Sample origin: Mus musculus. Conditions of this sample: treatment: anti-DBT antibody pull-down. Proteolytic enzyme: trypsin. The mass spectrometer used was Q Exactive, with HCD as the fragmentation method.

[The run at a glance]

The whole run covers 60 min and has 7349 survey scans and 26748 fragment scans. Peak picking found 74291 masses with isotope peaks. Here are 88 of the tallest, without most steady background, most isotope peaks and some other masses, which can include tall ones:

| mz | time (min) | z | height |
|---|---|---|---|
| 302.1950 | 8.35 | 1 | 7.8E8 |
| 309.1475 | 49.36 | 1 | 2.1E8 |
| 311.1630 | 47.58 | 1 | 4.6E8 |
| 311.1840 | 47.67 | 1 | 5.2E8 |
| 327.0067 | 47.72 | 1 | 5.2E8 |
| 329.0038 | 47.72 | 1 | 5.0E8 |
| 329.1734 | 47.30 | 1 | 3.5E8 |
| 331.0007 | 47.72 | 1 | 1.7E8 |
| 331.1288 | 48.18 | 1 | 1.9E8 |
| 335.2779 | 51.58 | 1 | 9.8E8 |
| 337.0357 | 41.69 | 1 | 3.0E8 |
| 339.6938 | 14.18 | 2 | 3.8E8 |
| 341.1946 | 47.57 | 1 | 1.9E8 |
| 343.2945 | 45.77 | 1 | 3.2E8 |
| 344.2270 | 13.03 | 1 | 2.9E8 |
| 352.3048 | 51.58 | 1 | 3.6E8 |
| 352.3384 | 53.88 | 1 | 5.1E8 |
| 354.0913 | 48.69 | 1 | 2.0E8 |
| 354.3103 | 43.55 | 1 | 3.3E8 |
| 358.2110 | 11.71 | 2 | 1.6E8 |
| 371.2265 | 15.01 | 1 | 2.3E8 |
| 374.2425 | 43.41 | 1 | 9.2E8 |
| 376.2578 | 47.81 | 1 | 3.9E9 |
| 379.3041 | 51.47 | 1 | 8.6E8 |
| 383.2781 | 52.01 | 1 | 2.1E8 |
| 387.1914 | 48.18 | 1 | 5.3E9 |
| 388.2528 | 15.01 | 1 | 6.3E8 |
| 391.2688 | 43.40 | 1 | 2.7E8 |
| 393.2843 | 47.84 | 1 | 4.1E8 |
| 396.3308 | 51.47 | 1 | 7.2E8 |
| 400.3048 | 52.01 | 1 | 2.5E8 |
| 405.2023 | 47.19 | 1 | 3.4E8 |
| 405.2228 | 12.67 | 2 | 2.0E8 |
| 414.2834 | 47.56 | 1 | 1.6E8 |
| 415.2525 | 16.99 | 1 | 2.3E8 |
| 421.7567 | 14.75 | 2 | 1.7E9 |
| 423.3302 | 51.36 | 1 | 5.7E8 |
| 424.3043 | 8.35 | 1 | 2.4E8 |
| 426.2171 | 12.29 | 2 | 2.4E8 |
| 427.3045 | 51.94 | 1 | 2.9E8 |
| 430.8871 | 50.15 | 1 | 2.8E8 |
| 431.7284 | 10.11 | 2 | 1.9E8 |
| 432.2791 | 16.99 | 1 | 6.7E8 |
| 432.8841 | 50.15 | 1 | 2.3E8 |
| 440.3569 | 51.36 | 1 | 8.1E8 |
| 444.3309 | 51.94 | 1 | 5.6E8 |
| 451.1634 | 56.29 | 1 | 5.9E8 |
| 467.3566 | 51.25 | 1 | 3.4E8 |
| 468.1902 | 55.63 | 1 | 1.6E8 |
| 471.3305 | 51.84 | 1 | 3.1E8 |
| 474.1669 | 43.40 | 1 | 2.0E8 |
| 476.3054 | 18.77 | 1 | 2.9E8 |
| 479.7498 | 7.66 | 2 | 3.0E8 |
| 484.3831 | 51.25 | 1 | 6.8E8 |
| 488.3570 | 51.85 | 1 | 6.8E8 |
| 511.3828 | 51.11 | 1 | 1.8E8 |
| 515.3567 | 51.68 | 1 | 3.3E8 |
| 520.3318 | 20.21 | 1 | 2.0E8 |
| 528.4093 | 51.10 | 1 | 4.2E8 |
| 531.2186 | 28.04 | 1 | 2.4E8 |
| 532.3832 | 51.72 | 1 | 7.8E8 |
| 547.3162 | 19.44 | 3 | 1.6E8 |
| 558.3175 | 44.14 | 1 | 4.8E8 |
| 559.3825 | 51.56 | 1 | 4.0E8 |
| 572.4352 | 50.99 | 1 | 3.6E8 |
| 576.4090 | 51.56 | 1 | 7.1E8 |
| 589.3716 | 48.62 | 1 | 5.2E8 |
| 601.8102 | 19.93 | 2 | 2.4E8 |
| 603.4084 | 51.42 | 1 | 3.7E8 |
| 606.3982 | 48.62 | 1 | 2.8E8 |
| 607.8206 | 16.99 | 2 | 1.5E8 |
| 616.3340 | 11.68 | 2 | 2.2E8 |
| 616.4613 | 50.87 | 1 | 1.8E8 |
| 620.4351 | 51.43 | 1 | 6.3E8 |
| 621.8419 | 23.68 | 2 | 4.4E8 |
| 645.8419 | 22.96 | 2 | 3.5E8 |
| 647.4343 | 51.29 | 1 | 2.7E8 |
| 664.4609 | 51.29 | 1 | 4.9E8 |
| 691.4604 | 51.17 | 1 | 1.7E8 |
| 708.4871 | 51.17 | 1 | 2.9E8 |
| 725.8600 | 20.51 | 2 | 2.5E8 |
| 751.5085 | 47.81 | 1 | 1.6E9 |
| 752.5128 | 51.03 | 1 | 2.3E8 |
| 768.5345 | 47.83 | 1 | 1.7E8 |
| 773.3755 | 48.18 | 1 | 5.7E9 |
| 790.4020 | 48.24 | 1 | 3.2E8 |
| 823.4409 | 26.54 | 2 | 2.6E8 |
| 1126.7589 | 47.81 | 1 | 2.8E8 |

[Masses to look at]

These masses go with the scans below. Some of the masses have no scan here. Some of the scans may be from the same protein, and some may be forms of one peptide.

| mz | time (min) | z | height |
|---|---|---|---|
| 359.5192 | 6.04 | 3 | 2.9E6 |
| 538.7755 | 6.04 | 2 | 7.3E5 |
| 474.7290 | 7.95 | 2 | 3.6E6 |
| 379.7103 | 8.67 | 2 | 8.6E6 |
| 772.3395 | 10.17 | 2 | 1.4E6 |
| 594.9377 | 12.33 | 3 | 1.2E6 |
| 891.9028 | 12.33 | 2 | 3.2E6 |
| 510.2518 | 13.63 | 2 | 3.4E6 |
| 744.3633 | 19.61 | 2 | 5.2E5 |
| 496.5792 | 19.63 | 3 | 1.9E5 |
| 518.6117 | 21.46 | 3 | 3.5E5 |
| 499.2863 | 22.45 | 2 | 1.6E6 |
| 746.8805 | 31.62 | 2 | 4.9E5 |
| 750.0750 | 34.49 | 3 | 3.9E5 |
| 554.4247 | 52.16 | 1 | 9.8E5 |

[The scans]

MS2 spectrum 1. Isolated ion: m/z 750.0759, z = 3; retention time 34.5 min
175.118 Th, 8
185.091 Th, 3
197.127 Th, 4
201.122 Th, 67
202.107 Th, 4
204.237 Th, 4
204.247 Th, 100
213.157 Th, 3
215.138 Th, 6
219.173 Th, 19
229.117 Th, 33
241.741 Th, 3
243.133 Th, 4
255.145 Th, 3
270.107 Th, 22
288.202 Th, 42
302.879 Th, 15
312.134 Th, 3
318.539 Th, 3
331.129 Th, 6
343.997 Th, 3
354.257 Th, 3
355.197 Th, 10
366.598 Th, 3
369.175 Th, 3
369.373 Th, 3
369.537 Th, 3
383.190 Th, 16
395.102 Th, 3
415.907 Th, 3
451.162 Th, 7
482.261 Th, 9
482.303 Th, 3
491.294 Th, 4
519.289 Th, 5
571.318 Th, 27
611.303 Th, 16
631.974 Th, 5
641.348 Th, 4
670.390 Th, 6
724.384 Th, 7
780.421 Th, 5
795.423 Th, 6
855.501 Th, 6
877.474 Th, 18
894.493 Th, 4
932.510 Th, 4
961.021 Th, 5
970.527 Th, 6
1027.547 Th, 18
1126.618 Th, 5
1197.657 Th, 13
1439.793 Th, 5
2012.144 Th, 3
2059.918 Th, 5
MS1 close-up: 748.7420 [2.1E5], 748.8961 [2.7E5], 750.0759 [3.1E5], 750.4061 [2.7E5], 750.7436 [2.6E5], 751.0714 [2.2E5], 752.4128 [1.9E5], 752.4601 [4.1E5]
Annotation:
y1: 175.118
y2: 288.202
y5: 571.318
y6: 670.390
y7: 855.501
y8: 970.527
y9: 1027.547
y10: 1126.618
y11: 1197.657
y13: 1439.793
y18²⁺: 961.021
b2: 229.117
b5: 482.261
a2: 201.122
VP internal: 197.127
IV internal: 213.157
EI-CO internal: 215.138
EI internal: 243.133
PGD internal: 270.107
VPGD internal: 369.175
PGDI internal: 383.190
PGDIVE internal: 611.303
Best match: DIVPGDIVEIAVGDK[Carbamidomethyl]VPADIR
Reliability: moderate
Protein: Sarcoplasmic/endoplasmic reticulum calcium ATPase 2 (Atp2a2, O55143), if the peptide is right

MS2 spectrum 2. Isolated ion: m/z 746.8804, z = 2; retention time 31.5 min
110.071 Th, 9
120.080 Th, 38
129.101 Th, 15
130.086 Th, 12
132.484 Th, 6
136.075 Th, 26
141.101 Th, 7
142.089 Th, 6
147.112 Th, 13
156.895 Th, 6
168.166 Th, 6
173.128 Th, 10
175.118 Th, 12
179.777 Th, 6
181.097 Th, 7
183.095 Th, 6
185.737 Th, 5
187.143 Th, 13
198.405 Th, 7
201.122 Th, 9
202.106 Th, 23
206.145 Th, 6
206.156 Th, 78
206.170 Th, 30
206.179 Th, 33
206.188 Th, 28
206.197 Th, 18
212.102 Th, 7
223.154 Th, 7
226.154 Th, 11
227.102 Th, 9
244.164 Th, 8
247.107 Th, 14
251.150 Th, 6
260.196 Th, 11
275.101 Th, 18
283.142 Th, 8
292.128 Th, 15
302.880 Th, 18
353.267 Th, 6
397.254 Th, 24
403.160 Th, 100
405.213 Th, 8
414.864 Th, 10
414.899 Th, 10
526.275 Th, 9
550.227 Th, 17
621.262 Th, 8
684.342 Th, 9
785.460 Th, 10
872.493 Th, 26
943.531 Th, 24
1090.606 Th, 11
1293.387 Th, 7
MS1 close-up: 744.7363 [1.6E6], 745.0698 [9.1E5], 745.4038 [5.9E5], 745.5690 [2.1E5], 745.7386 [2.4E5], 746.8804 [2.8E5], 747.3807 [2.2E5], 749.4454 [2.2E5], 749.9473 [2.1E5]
Annotation:
y1: 147.112
y2: 260.196
y3: 397.254
y7: 785.460
y8: 872.493
y9: 943.531
y10: 1090.606
b2: 275.101
b3: 403.160
b4: 550.227
b5: 621.262
y1-H2O: 129.101
y1-NH3: 130.086
a2: 247.107
LH-CO internal: 223.154
LH internal: 251.150
YQ internal: 292.128
immonium H: 110.071
immonium F: 120.080
immonium Y: 136.075
Best match: [Gln->pyro-Glu]-QYQFASGAFLHIK
Reliability: very strong
Protein: Programmed cell death 6-interacting protein (Pdcd6ip, Q9WU78)

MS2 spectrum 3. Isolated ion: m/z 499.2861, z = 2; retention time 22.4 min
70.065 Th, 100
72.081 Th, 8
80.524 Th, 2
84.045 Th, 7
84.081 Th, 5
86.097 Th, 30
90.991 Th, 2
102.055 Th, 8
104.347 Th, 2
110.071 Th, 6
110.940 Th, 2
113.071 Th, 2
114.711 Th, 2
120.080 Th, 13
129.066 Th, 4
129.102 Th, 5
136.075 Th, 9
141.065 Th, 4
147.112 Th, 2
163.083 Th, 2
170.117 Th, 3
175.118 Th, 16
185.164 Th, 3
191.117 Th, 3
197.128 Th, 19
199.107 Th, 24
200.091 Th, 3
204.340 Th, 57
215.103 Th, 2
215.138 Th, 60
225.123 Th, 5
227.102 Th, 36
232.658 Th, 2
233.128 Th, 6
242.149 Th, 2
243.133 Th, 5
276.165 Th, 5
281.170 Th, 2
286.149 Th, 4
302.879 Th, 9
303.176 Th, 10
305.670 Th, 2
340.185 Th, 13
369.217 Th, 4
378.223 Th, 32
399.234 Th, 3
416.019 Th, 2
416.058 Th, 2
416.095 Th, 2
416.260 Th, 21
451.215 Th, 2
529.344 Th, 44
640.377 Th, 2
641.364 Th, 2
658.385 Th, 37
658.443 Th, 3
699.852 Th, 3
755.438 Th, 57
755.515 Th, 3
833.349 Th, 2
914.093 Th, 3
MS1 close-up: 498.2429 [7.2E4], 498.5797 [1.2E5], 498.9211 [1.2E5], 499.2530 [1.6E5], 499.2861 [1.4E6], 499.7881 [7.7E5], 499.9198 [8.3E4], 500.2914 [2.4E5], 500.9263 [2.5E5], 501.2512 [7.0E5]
Annotation:
y1: 175.118
y2: 303.176
y3: 416.260
y4: 529.344
y5: 658.385
y6: 755.438
y6²⁺: 378.223
b2: 243.133
b3: 340.185
y2-NH3: 286.149
y3-NH3: 399.234
y5-H2O: 640.377
y5-NH3: 641.364
y6-H2O²⁺: 369.217
b2-H2O: 225.123
b4-H2O: 451.215
a1: 102.055
a2: 215.138
PE-CO internal: 199.107
PE internal: 227.102
LQ internal: 242.149
immonium P: 70.065
immonium E-H2O: 84.045
immonium L/I: 86.097
Best match: ELPELLQR
Reliability: very strong
Protein: Programmed cell death 6-interacting protein (Pdcd6ip, Q9WU78)

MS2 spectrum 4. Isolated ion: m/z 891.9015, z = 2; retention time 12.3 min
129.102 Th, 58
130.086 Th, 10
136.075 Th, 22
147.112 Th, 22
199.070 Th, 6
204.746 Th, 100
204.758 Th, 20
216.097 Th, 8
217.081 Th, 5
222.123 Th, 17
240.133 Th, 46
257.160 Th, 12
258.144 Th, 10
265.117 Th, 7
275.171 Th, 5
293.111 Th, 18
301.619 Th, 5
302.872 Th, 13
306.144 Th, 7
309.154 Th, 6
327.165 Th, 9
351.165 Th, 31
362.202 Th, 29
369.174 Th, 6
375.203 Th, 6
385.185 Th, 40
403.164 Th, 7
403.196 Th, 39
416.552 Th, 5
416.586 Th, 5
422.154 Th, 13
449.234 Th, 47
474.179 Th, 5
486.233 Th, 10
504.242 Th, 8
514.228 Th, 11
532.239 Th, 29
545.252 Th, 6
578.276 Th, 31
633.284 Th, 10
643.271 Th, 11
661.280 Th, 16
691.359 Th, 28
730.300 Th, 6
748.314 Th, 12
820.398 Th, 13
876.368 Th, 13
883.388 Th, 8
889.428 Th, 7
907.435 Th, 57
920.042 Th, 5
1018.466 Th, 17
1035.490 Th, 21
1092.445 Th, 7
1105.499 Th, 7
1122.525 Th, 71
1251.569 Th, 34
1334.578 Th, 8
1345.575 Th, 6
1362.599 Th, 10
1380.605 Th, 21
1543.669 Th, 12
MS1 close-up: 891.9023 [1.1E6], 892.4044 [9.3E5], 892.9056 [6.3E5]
Annotation:
y1: 147.112
y2: 275.171
y3: 362.202
y4: 449.234
y5: 578.276
y6: 691.359
y7: 820.398
y8: 907.435
y9: 1035.490
y10: 1122.525
y11: 1251.569
y12: 1380.605
y13: 1543.669
b2: 240.133
b3: 403.196
b4: 532.239
b5: 661.280
b6: 748.314
b7: 876.368
b9: 1092.445
b11: 1334.578
y1-H2O: 129.102
y1-NH3: 130.086
y2-H2O: 257.160
y2-NH3: 258.144
y8-H2O: 889.428
y9-NH3: 1018.466
y10-NH3: 1105.499
y12-H2O: 1362.599
b2-H2O: 222.123
b3-H2O: 385.185
b4-H2O: 514.228
b5-H2O: 643.271
b6-H2O: 730.300
a3: 375.203
a4: 504.242
a5: 633.284
parent-NH3²⁺: 883.388
ES-H2O internal: 199.070
SQ internal: 216.097
ES internal: 217.081
YE-CO internal: 265.117
YE internal: 293.111
YEE internal: 422.154
EESQ internal: 474.179
immonium Y: 136.075
Best match: [Gln->pyro-Glu]-QKYEESQSELESSQK
Reliability: very strong
Protein: Myosin-6 (Myh6, Q02566) (or a close relative)

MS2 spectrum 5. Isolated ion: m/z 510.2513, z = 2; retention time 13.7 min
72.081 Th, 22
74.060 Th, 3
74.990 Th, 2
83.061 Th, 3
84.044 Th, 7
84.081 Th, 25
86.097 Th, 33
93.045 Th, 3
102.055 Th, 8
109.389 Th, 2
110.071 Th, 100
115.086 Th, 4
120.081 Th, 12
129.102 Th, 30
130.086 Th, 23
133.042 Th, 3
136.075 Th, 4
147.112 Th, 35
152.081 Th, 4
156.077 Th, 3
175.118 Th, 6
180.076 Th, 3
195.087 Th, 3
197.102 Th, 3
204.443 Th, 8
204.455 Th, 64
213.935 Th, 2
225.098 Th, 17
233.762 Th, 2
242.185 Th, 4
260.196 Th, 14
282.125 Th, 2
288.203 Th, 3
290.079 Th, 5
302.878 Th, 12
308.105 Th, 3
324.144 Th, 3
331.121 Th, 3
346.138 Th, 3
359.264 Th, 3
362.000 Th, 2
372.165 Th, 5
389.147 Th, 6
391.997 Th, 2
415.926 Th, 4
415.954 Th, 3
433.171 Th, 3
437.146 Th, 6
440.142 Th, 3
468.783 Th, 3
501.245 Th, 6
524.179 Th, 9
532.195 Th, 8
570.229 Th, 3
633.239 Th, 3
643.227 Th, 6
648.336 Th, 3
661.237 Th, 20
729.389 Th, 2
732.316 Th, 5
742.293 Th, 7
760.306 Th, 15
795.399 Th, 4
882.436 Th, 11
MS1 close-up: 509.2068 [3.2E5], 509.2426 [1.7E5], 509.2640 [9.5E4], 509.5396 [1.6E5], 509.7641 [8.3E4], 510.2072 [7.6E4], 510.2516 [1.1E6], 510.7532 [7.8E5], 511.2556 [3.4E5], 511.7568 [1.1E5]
Annotation:
y1: 147.112
y2: 260.196
y3: 359.264
y5: 648.336
y6: 795.399
y7: 882.436
b2: 225.098
b3: 372.165
b4: 532.195
b5: 661.237
b5²⁺: 331.121
b6: 760.306
y1-H2O: 129.102
y1-NH3: 130.086
y2-H2O: 242.185
b5-H2O: 643.227
b6-H2O: 742.293
a2: 197.102
a5: 633.239
a6: 732.316
parent-H2O²⁺: 501.245
C[Carbamidomethyl]E internal: 290.079
FC[Carbamidomethyl] internal: 308.105
C[Carbamidomethyl]EV internal: 389.147
FC[Carbamidomethyl]E internal: 437.146
SFC[Carbamidomethyl]E internal: 524.179
immonium V: 72.081
immonium E-H2O: 84.044
immonium K-NH3: 84.081
immonium L/I: 86.097
immonium E: 102.055
immonium H: 110.071
immonium F: 120.081
immonium C(cam): 133.042
Best match: HSFC[Carbamidomethyl]EVLK
Reliability: very strong
Protein: NADH-ubiquinone oxidoreductase 75 kDa subunit, mitochondrial (Ndufs1, Q91VD9)

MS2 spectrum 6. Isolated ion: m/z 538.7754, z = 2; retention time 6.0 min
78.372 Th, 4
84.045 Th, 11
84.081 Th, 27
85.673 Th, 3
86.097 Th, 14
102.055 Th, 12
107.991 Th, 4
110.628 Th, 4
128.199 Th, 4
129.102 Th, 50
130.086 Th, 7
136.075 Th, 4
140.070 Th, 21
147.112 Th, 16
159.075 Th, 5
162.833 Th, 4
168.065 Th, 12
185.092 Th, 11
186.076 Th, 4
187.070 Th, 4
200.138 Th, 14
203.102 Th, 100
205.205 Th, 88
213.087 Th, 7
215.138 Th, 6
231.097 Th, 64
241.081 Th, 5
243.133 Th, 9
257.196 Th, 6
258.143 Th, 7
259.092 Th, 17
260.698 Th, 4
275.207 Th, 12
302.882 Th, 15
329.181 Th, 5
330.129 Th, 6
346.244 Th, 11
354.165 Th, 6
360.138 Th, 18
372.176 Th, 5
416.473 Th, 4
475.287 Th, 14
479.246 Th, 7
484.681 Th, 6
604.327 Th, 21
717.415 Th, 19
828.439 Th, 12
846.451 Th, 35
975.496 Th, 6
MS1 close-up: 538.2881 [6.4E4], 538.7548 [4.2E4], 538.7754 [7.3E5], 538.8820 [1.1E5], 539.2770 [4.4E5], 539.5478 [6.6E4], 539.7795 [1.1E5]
Annotation:
y1: 147.112
y2: 275.207
y3: 346.244
y4: 475.287
y5: 604.327
y6: 717.415
y7: 846.451
y8: 975.496
b2: 231.097
b3: 360.138
y1-H2O: 129.102
y1-NH3: 130.086
y2-H2O: 257.196
y7-H2O: 828.439
y8-H2O²⁺: 479.246
b2-H2O: 213.087
a2: 203.102
AK internal: 200.138
EL-CO internal: 215.138
EE-H2O internal: 241.081
EL internal: 243.133
EE internal: 259.092
EAK internal: 329.181
EEA internal: 330.129
EEL-H2O internal: 354.165
EEL internal: 372.176
immonium E-H2O: 84.045
immonium K-NH3: 84.081
immonium L/I: 86.097
immonium E: 102.055
Best match: TEELEEAKK
Reliability: very strong
Protein: Myosin-6 (Myh6, Q02566) (or a close relative)

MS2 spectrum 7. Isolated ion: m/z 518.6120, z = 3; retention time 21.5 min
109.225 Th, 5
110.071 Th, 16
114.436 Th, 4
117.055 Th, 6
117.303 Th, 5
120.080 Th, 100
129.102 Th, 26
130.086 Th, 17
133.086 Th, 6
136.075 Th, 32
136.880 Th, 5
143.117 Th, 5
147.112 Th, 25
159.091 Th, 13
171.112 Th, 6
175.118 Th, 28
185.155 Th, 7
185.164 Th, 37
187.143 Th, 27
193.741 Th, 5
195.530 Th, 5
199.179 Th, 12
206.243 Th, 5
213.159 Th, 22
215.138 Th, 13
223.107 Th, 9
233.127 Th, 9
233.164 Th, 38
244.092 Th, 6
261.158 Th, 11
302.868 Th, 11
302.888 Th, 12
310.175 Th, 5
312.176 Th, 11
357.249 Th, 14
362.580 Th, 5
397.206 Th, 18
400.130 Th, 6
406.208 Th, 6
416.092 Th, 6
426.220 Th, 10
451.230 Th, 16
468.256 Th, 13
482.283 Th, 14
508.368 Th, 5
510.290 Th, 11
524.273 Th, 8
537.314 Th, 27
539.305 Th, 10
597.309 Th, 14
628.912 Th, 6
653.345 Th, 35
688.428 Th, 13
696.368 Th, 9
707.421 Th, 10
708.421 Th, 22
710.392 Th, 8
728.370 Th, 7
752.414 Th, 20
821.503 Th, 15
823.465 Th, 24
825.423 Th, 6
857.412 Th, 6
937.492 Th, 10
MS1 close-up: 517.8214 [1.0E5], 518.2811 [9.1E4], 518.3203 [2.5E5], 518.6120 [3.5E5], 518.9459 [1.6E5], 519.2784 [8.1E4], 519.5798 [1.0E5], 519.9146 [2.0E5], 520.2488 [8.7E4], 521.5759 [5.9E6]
Annotation:
y1: 175.118
y2: 312.176
y3: 426.220
y4: 539.305
y5: 653.345
y6: 752.414
y8: 937.492
b2: 261.158
a2: 233.164
immonium H: 110.071
immonium F: 120.080
Best match: FLLDQNAVNINHR
Reliability: very strong
Protein: Serine/threonine-protein kinase TNNI3K (Tnni3k, Q5GIG6)

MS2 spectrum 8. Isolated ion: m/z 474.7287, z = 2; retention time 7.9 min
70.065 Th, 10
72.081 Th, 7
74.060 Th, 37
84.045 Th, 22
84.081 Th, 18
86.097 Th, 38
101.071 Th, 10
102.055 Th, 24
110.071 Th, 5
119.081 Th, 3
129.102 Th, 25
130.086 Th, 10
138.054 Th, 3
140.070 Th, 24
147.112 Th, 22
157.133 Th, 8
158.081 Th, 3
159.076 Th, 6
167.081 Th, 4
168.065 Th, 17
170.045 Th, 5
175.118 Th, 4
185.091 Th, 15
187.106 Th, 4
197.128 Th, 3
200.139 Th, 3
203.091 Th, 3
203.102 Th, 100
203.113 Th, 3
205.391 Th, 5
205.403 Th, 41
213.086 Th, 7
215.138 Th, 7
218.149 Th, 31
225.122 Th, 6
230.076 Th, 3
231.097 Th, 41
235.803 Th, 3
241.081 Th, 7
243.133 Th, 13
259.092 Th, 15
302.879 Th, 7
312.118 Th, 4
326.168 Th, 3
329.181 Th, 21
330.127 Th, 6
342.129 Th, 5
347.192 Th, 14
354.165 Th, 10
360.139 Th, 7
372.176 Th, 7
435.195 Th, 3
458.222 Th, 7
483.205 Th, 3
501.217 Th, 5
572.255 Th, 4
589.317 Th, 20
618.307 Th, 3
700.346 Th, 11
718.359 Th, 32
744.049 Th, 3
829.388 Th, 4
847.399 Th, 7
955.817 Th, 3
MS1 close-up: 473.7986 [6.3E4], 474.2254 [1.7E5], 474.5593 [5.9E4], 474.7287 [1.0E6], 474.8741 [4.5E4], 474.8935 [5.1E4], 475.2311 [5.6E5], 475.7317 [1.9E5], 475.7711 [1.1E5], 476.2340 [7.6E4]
Against scan 6, the neutral mass is about 128.09 Da lighter. Shared peaks include scan 6's b2, b3 and y1. Moved by the same mass: scan 6's y3 to 218.149 (y2 here), y4 to 347.192 (y3 here), y6 to 589.317 (y5 here), y7 to 718.359 (y6 here), y8 to 847.399 (y7 here).
Annotation:
y1: 147.112
y2: 218.149
y3: 347.192
y5: 589.317
y6: 718.359
y7: 847.399
b2: 231.097
b3: 360.139
y1-H2O: 129.102
y1-NH3: 130.086
y2-H2O: 200.139
y3-H2O: 329.181
y4-H2O: 458.222
y6-H2O: 700.346
y7-H2O: 829.388
b2-H2O: 213.086
b3-H2O: 342.129
a1: 74.060
a2: 203.102
EL-CO internal: 215.138
EL-H2O internal: 225.122
EE-H2O internal: 241.081
EL internal: 243.133
EE internal: 259.092
EEA-H2O internal: 312.118
EEA internal: 330.127
EEL-H2O internal: 354.165
EEL internal: 372.176
EELE internal: 501.217
immonium E-H2O: 84.045
immonium K-NH3: 84.081
immonium L/I: 86.097
immonium E: 102.055
Best match: TEELEEAK
Reliability: very strong
Protein: Myosin-6 (Myh6, Q02566) (or a close relative)

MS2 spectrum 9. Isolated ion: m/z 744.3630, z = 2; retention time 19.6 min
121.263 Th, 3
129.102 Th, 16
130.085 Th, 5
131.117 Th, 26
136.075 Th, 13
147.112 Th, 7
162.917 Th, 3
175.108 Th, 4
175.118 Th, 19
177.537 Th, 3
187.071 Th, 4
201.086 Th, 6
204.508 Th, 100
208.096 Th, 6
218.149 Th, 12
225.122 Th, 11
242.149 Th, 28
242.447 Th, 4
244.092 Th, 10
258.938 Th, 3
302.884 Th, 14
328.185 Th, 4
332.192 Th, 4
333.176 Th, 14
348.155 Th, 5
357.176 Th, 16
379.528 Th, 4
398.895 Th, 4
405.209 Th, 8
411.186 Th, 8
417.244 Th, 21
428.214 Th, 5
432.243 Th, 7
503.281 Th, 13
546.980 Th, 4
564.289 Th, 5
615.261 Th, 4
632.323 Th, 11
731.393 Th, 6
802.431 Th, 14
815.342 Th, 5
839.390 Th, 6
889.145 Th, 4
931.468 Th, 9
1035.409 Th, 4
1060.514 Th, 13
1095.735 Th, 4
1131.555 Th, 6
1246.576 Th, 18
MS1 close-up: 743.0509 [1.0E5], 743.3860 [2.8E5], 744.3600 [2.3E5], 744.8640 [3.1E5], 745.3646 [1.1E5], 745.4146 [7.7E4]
Annotation:
y1: 147.112
y2: 218.149
y3: 333.176
y4: 432.243
y5: 503.281
y6: 632.323
y7: 731.393
y8: 802.431
y9: 931.468
y10: 1060.514
y11: 1131.555
y12: 1246.576
b2: 242.149
b3: 357.176
b4: 428.214
y1-H2O: 129.102
y1-NH3: 130.085
b2-NH3: 225.122
b4-NH3: 411.186
DA internal: 187.071
AE internal: 201.086
QD internal: 244.092
Best match: LQDAEEAVEAVN[Deamidated]AK
Reliability: very strong
Protein: Myosin-6 (Myh6, Q02566) (or a close relative)

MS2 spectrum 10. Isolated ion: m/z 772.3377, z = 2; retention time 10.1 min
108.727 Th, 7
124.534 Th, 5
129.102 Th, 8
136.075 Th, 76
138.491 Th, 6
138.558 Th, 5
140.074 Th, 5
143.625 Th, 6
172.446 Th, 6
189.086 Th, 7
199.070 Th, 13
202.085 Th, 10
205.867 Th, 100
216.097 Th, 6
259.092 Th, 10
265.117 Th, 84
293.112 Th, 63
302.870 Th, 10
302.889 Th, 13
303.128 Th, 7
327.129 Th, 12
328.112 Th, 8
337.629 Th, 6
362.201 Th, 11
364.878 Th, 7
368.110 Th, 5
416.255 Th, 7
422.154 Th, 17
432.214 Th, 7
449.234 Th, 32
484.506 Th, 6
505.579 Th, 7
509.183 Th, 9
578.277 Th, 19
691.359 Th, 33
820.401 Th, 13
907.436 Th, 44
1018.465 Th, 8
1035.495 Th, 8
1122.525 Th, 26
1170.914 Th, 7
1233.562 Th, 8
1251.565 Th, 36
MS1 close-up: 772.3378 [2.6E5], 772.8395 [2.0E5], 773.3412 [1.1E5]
Compared with scan 4, this peptide measures about 239.13 Da lighter. Recurring here: scan 4's y4, y5, y6, y7, y8, y9, y10 and y11. Shifted by that mass: scan 4's b4 to 293.112 (b2 here), b5 to 422.154 (b3 here), b6 to 509.183 (b4 here).
Annotation:
y3: 362.201
y4: 449.234
y5: 578.277
y6: 691.359
y7: 820.401
y8: 907.436
y9: 1035.495
y10: 1122.525
y11: 1251.565
b2: 293.112
b3: 422.154
b4: 509.183
y1-H2O: 129.102
y9-NH3: 1018.465
y11-H2O: 1233.562
a2: 265.117
SQ internal: 216.097
EE internal: 259.092
SQS internal: 303.128
immonium Y: 136.075
Best match: YEESQSELESSQK
Reliability: very strong
Protein: Myosin-6 (Myh6, Q02566) (or a close relative)

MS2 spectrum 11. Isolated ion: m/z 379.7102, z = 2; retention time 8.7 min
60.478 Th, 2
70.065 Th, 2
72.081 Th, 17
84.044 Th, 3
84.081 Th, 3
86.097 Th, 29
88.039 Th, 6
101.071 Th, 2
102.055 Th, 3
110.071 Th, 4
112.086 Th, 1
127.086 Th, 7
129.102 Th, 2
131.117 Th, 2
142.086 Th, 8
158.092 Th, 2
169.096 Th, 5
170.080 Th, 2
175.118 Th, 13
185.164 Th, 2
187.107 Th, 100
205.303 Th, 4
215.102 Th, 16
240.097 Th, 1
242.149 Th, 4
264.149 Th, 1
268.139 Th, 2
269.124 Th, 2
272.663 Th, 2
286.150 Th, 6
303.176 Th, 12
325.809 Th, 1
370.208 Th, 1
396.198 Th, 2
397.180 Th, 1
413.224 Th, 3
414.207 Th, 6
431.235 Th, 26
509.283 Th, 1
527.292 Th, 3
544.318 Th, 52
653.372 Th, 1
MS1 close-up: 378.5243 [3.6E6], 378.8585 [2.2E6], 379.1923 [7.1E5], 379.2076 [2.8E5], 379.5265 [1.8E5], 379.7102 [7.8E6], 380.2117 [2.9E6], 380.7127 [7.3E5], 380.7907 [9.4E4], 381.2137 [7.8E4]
Annotation:
y1: 175.118
y3: 303.176
y5: 431.235
y6: 544.318
y6²⁺: 272.663
b2: 215.102
y1-NH3: 158.092
y3-NH3: 286.150
y5-NH3: 414.207
y6-NH3²⁺: 264.149
a2: 187.107
LAG internal: 242.149
immonium L/I: 86.097
immonium R-NH3: 112.086
Best match: [Delta:H(2)C(2)]-TSLAGAGR
Reliability: moderate
Protein: Myosin-binding protein C, cardiac-type (Mybpc3, O70468), if the peptide is right

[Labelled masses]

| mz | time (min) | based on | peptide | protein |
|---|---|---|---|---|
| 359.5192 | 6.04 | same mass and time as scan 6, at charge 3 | TEELEEAKK | Myh6 (or a close relative) |
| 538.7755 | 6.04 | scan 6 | TEELEEAKK | Myh6 (or a close relative) |
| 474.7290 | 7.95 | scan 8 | TEELEEAK | Myh6 (or a close relative) |
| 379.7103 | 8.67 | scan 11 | [Delta:H(2)C(2)]-TSLAGAGR (uncertain) | Mybpc3, if the peptide is right |
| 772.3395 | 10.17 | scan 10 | YEESQSELESSQK | Myh6 (or a close relative) |
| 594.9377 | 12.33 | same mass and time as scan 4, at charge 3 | [Gln->pyro-Glu]-QKYEESQSELESSQK | Myh6 (or a close relative) |
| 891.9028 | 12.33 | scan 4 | [Gln->pyro-Glu]-QKYEESQSELESSQK | Myh6 (or a close relative) |
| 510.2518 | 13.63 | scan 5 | HSFC[Carbamidomethyl]EVLK | Ndufs1 |
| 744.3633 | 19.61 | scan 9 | LQDAEEAVEAVN[Deamidated]AK | Myh6 (or a close relative) |
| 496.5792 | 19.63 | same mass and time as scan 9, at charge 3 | LQDAEEAVEAVN[Deamidated]AK | Myh6 (or a close relative) |
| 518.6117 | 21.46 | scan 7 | FLLDQNAVNINHR | Tnni3k |
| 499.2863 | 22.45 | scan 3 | ELPELLQR | Pdcd6ip |
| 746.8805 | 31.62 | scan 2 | [Gln->pyro-Glu]-QYQFASGAFLHIK | Pdcd6ip |
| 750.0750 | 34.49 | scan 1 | DIVPGDIVEIAVGDK[Carbamidomethyl]VPADIR (uncertain) | Atp2a2, if the peptide is right |
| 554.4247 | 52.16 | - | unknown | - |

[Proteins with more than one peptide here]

- Scans 2 and 3: 2 peptides of Programmed cell death 6-interacting protein (Pdcd6ip, Q9WU78). These scans cover residues 152-164 and 439-446 of its 869 residues.
- Scans 4, 6, 8, 9 and 10: 5 peptides of Myosin-6 (Myh6, Q02566). These scans cover residues 1385-1393, 1399-1412 and 1460-1474 of its 1938 residues. Each could also come from a close relative.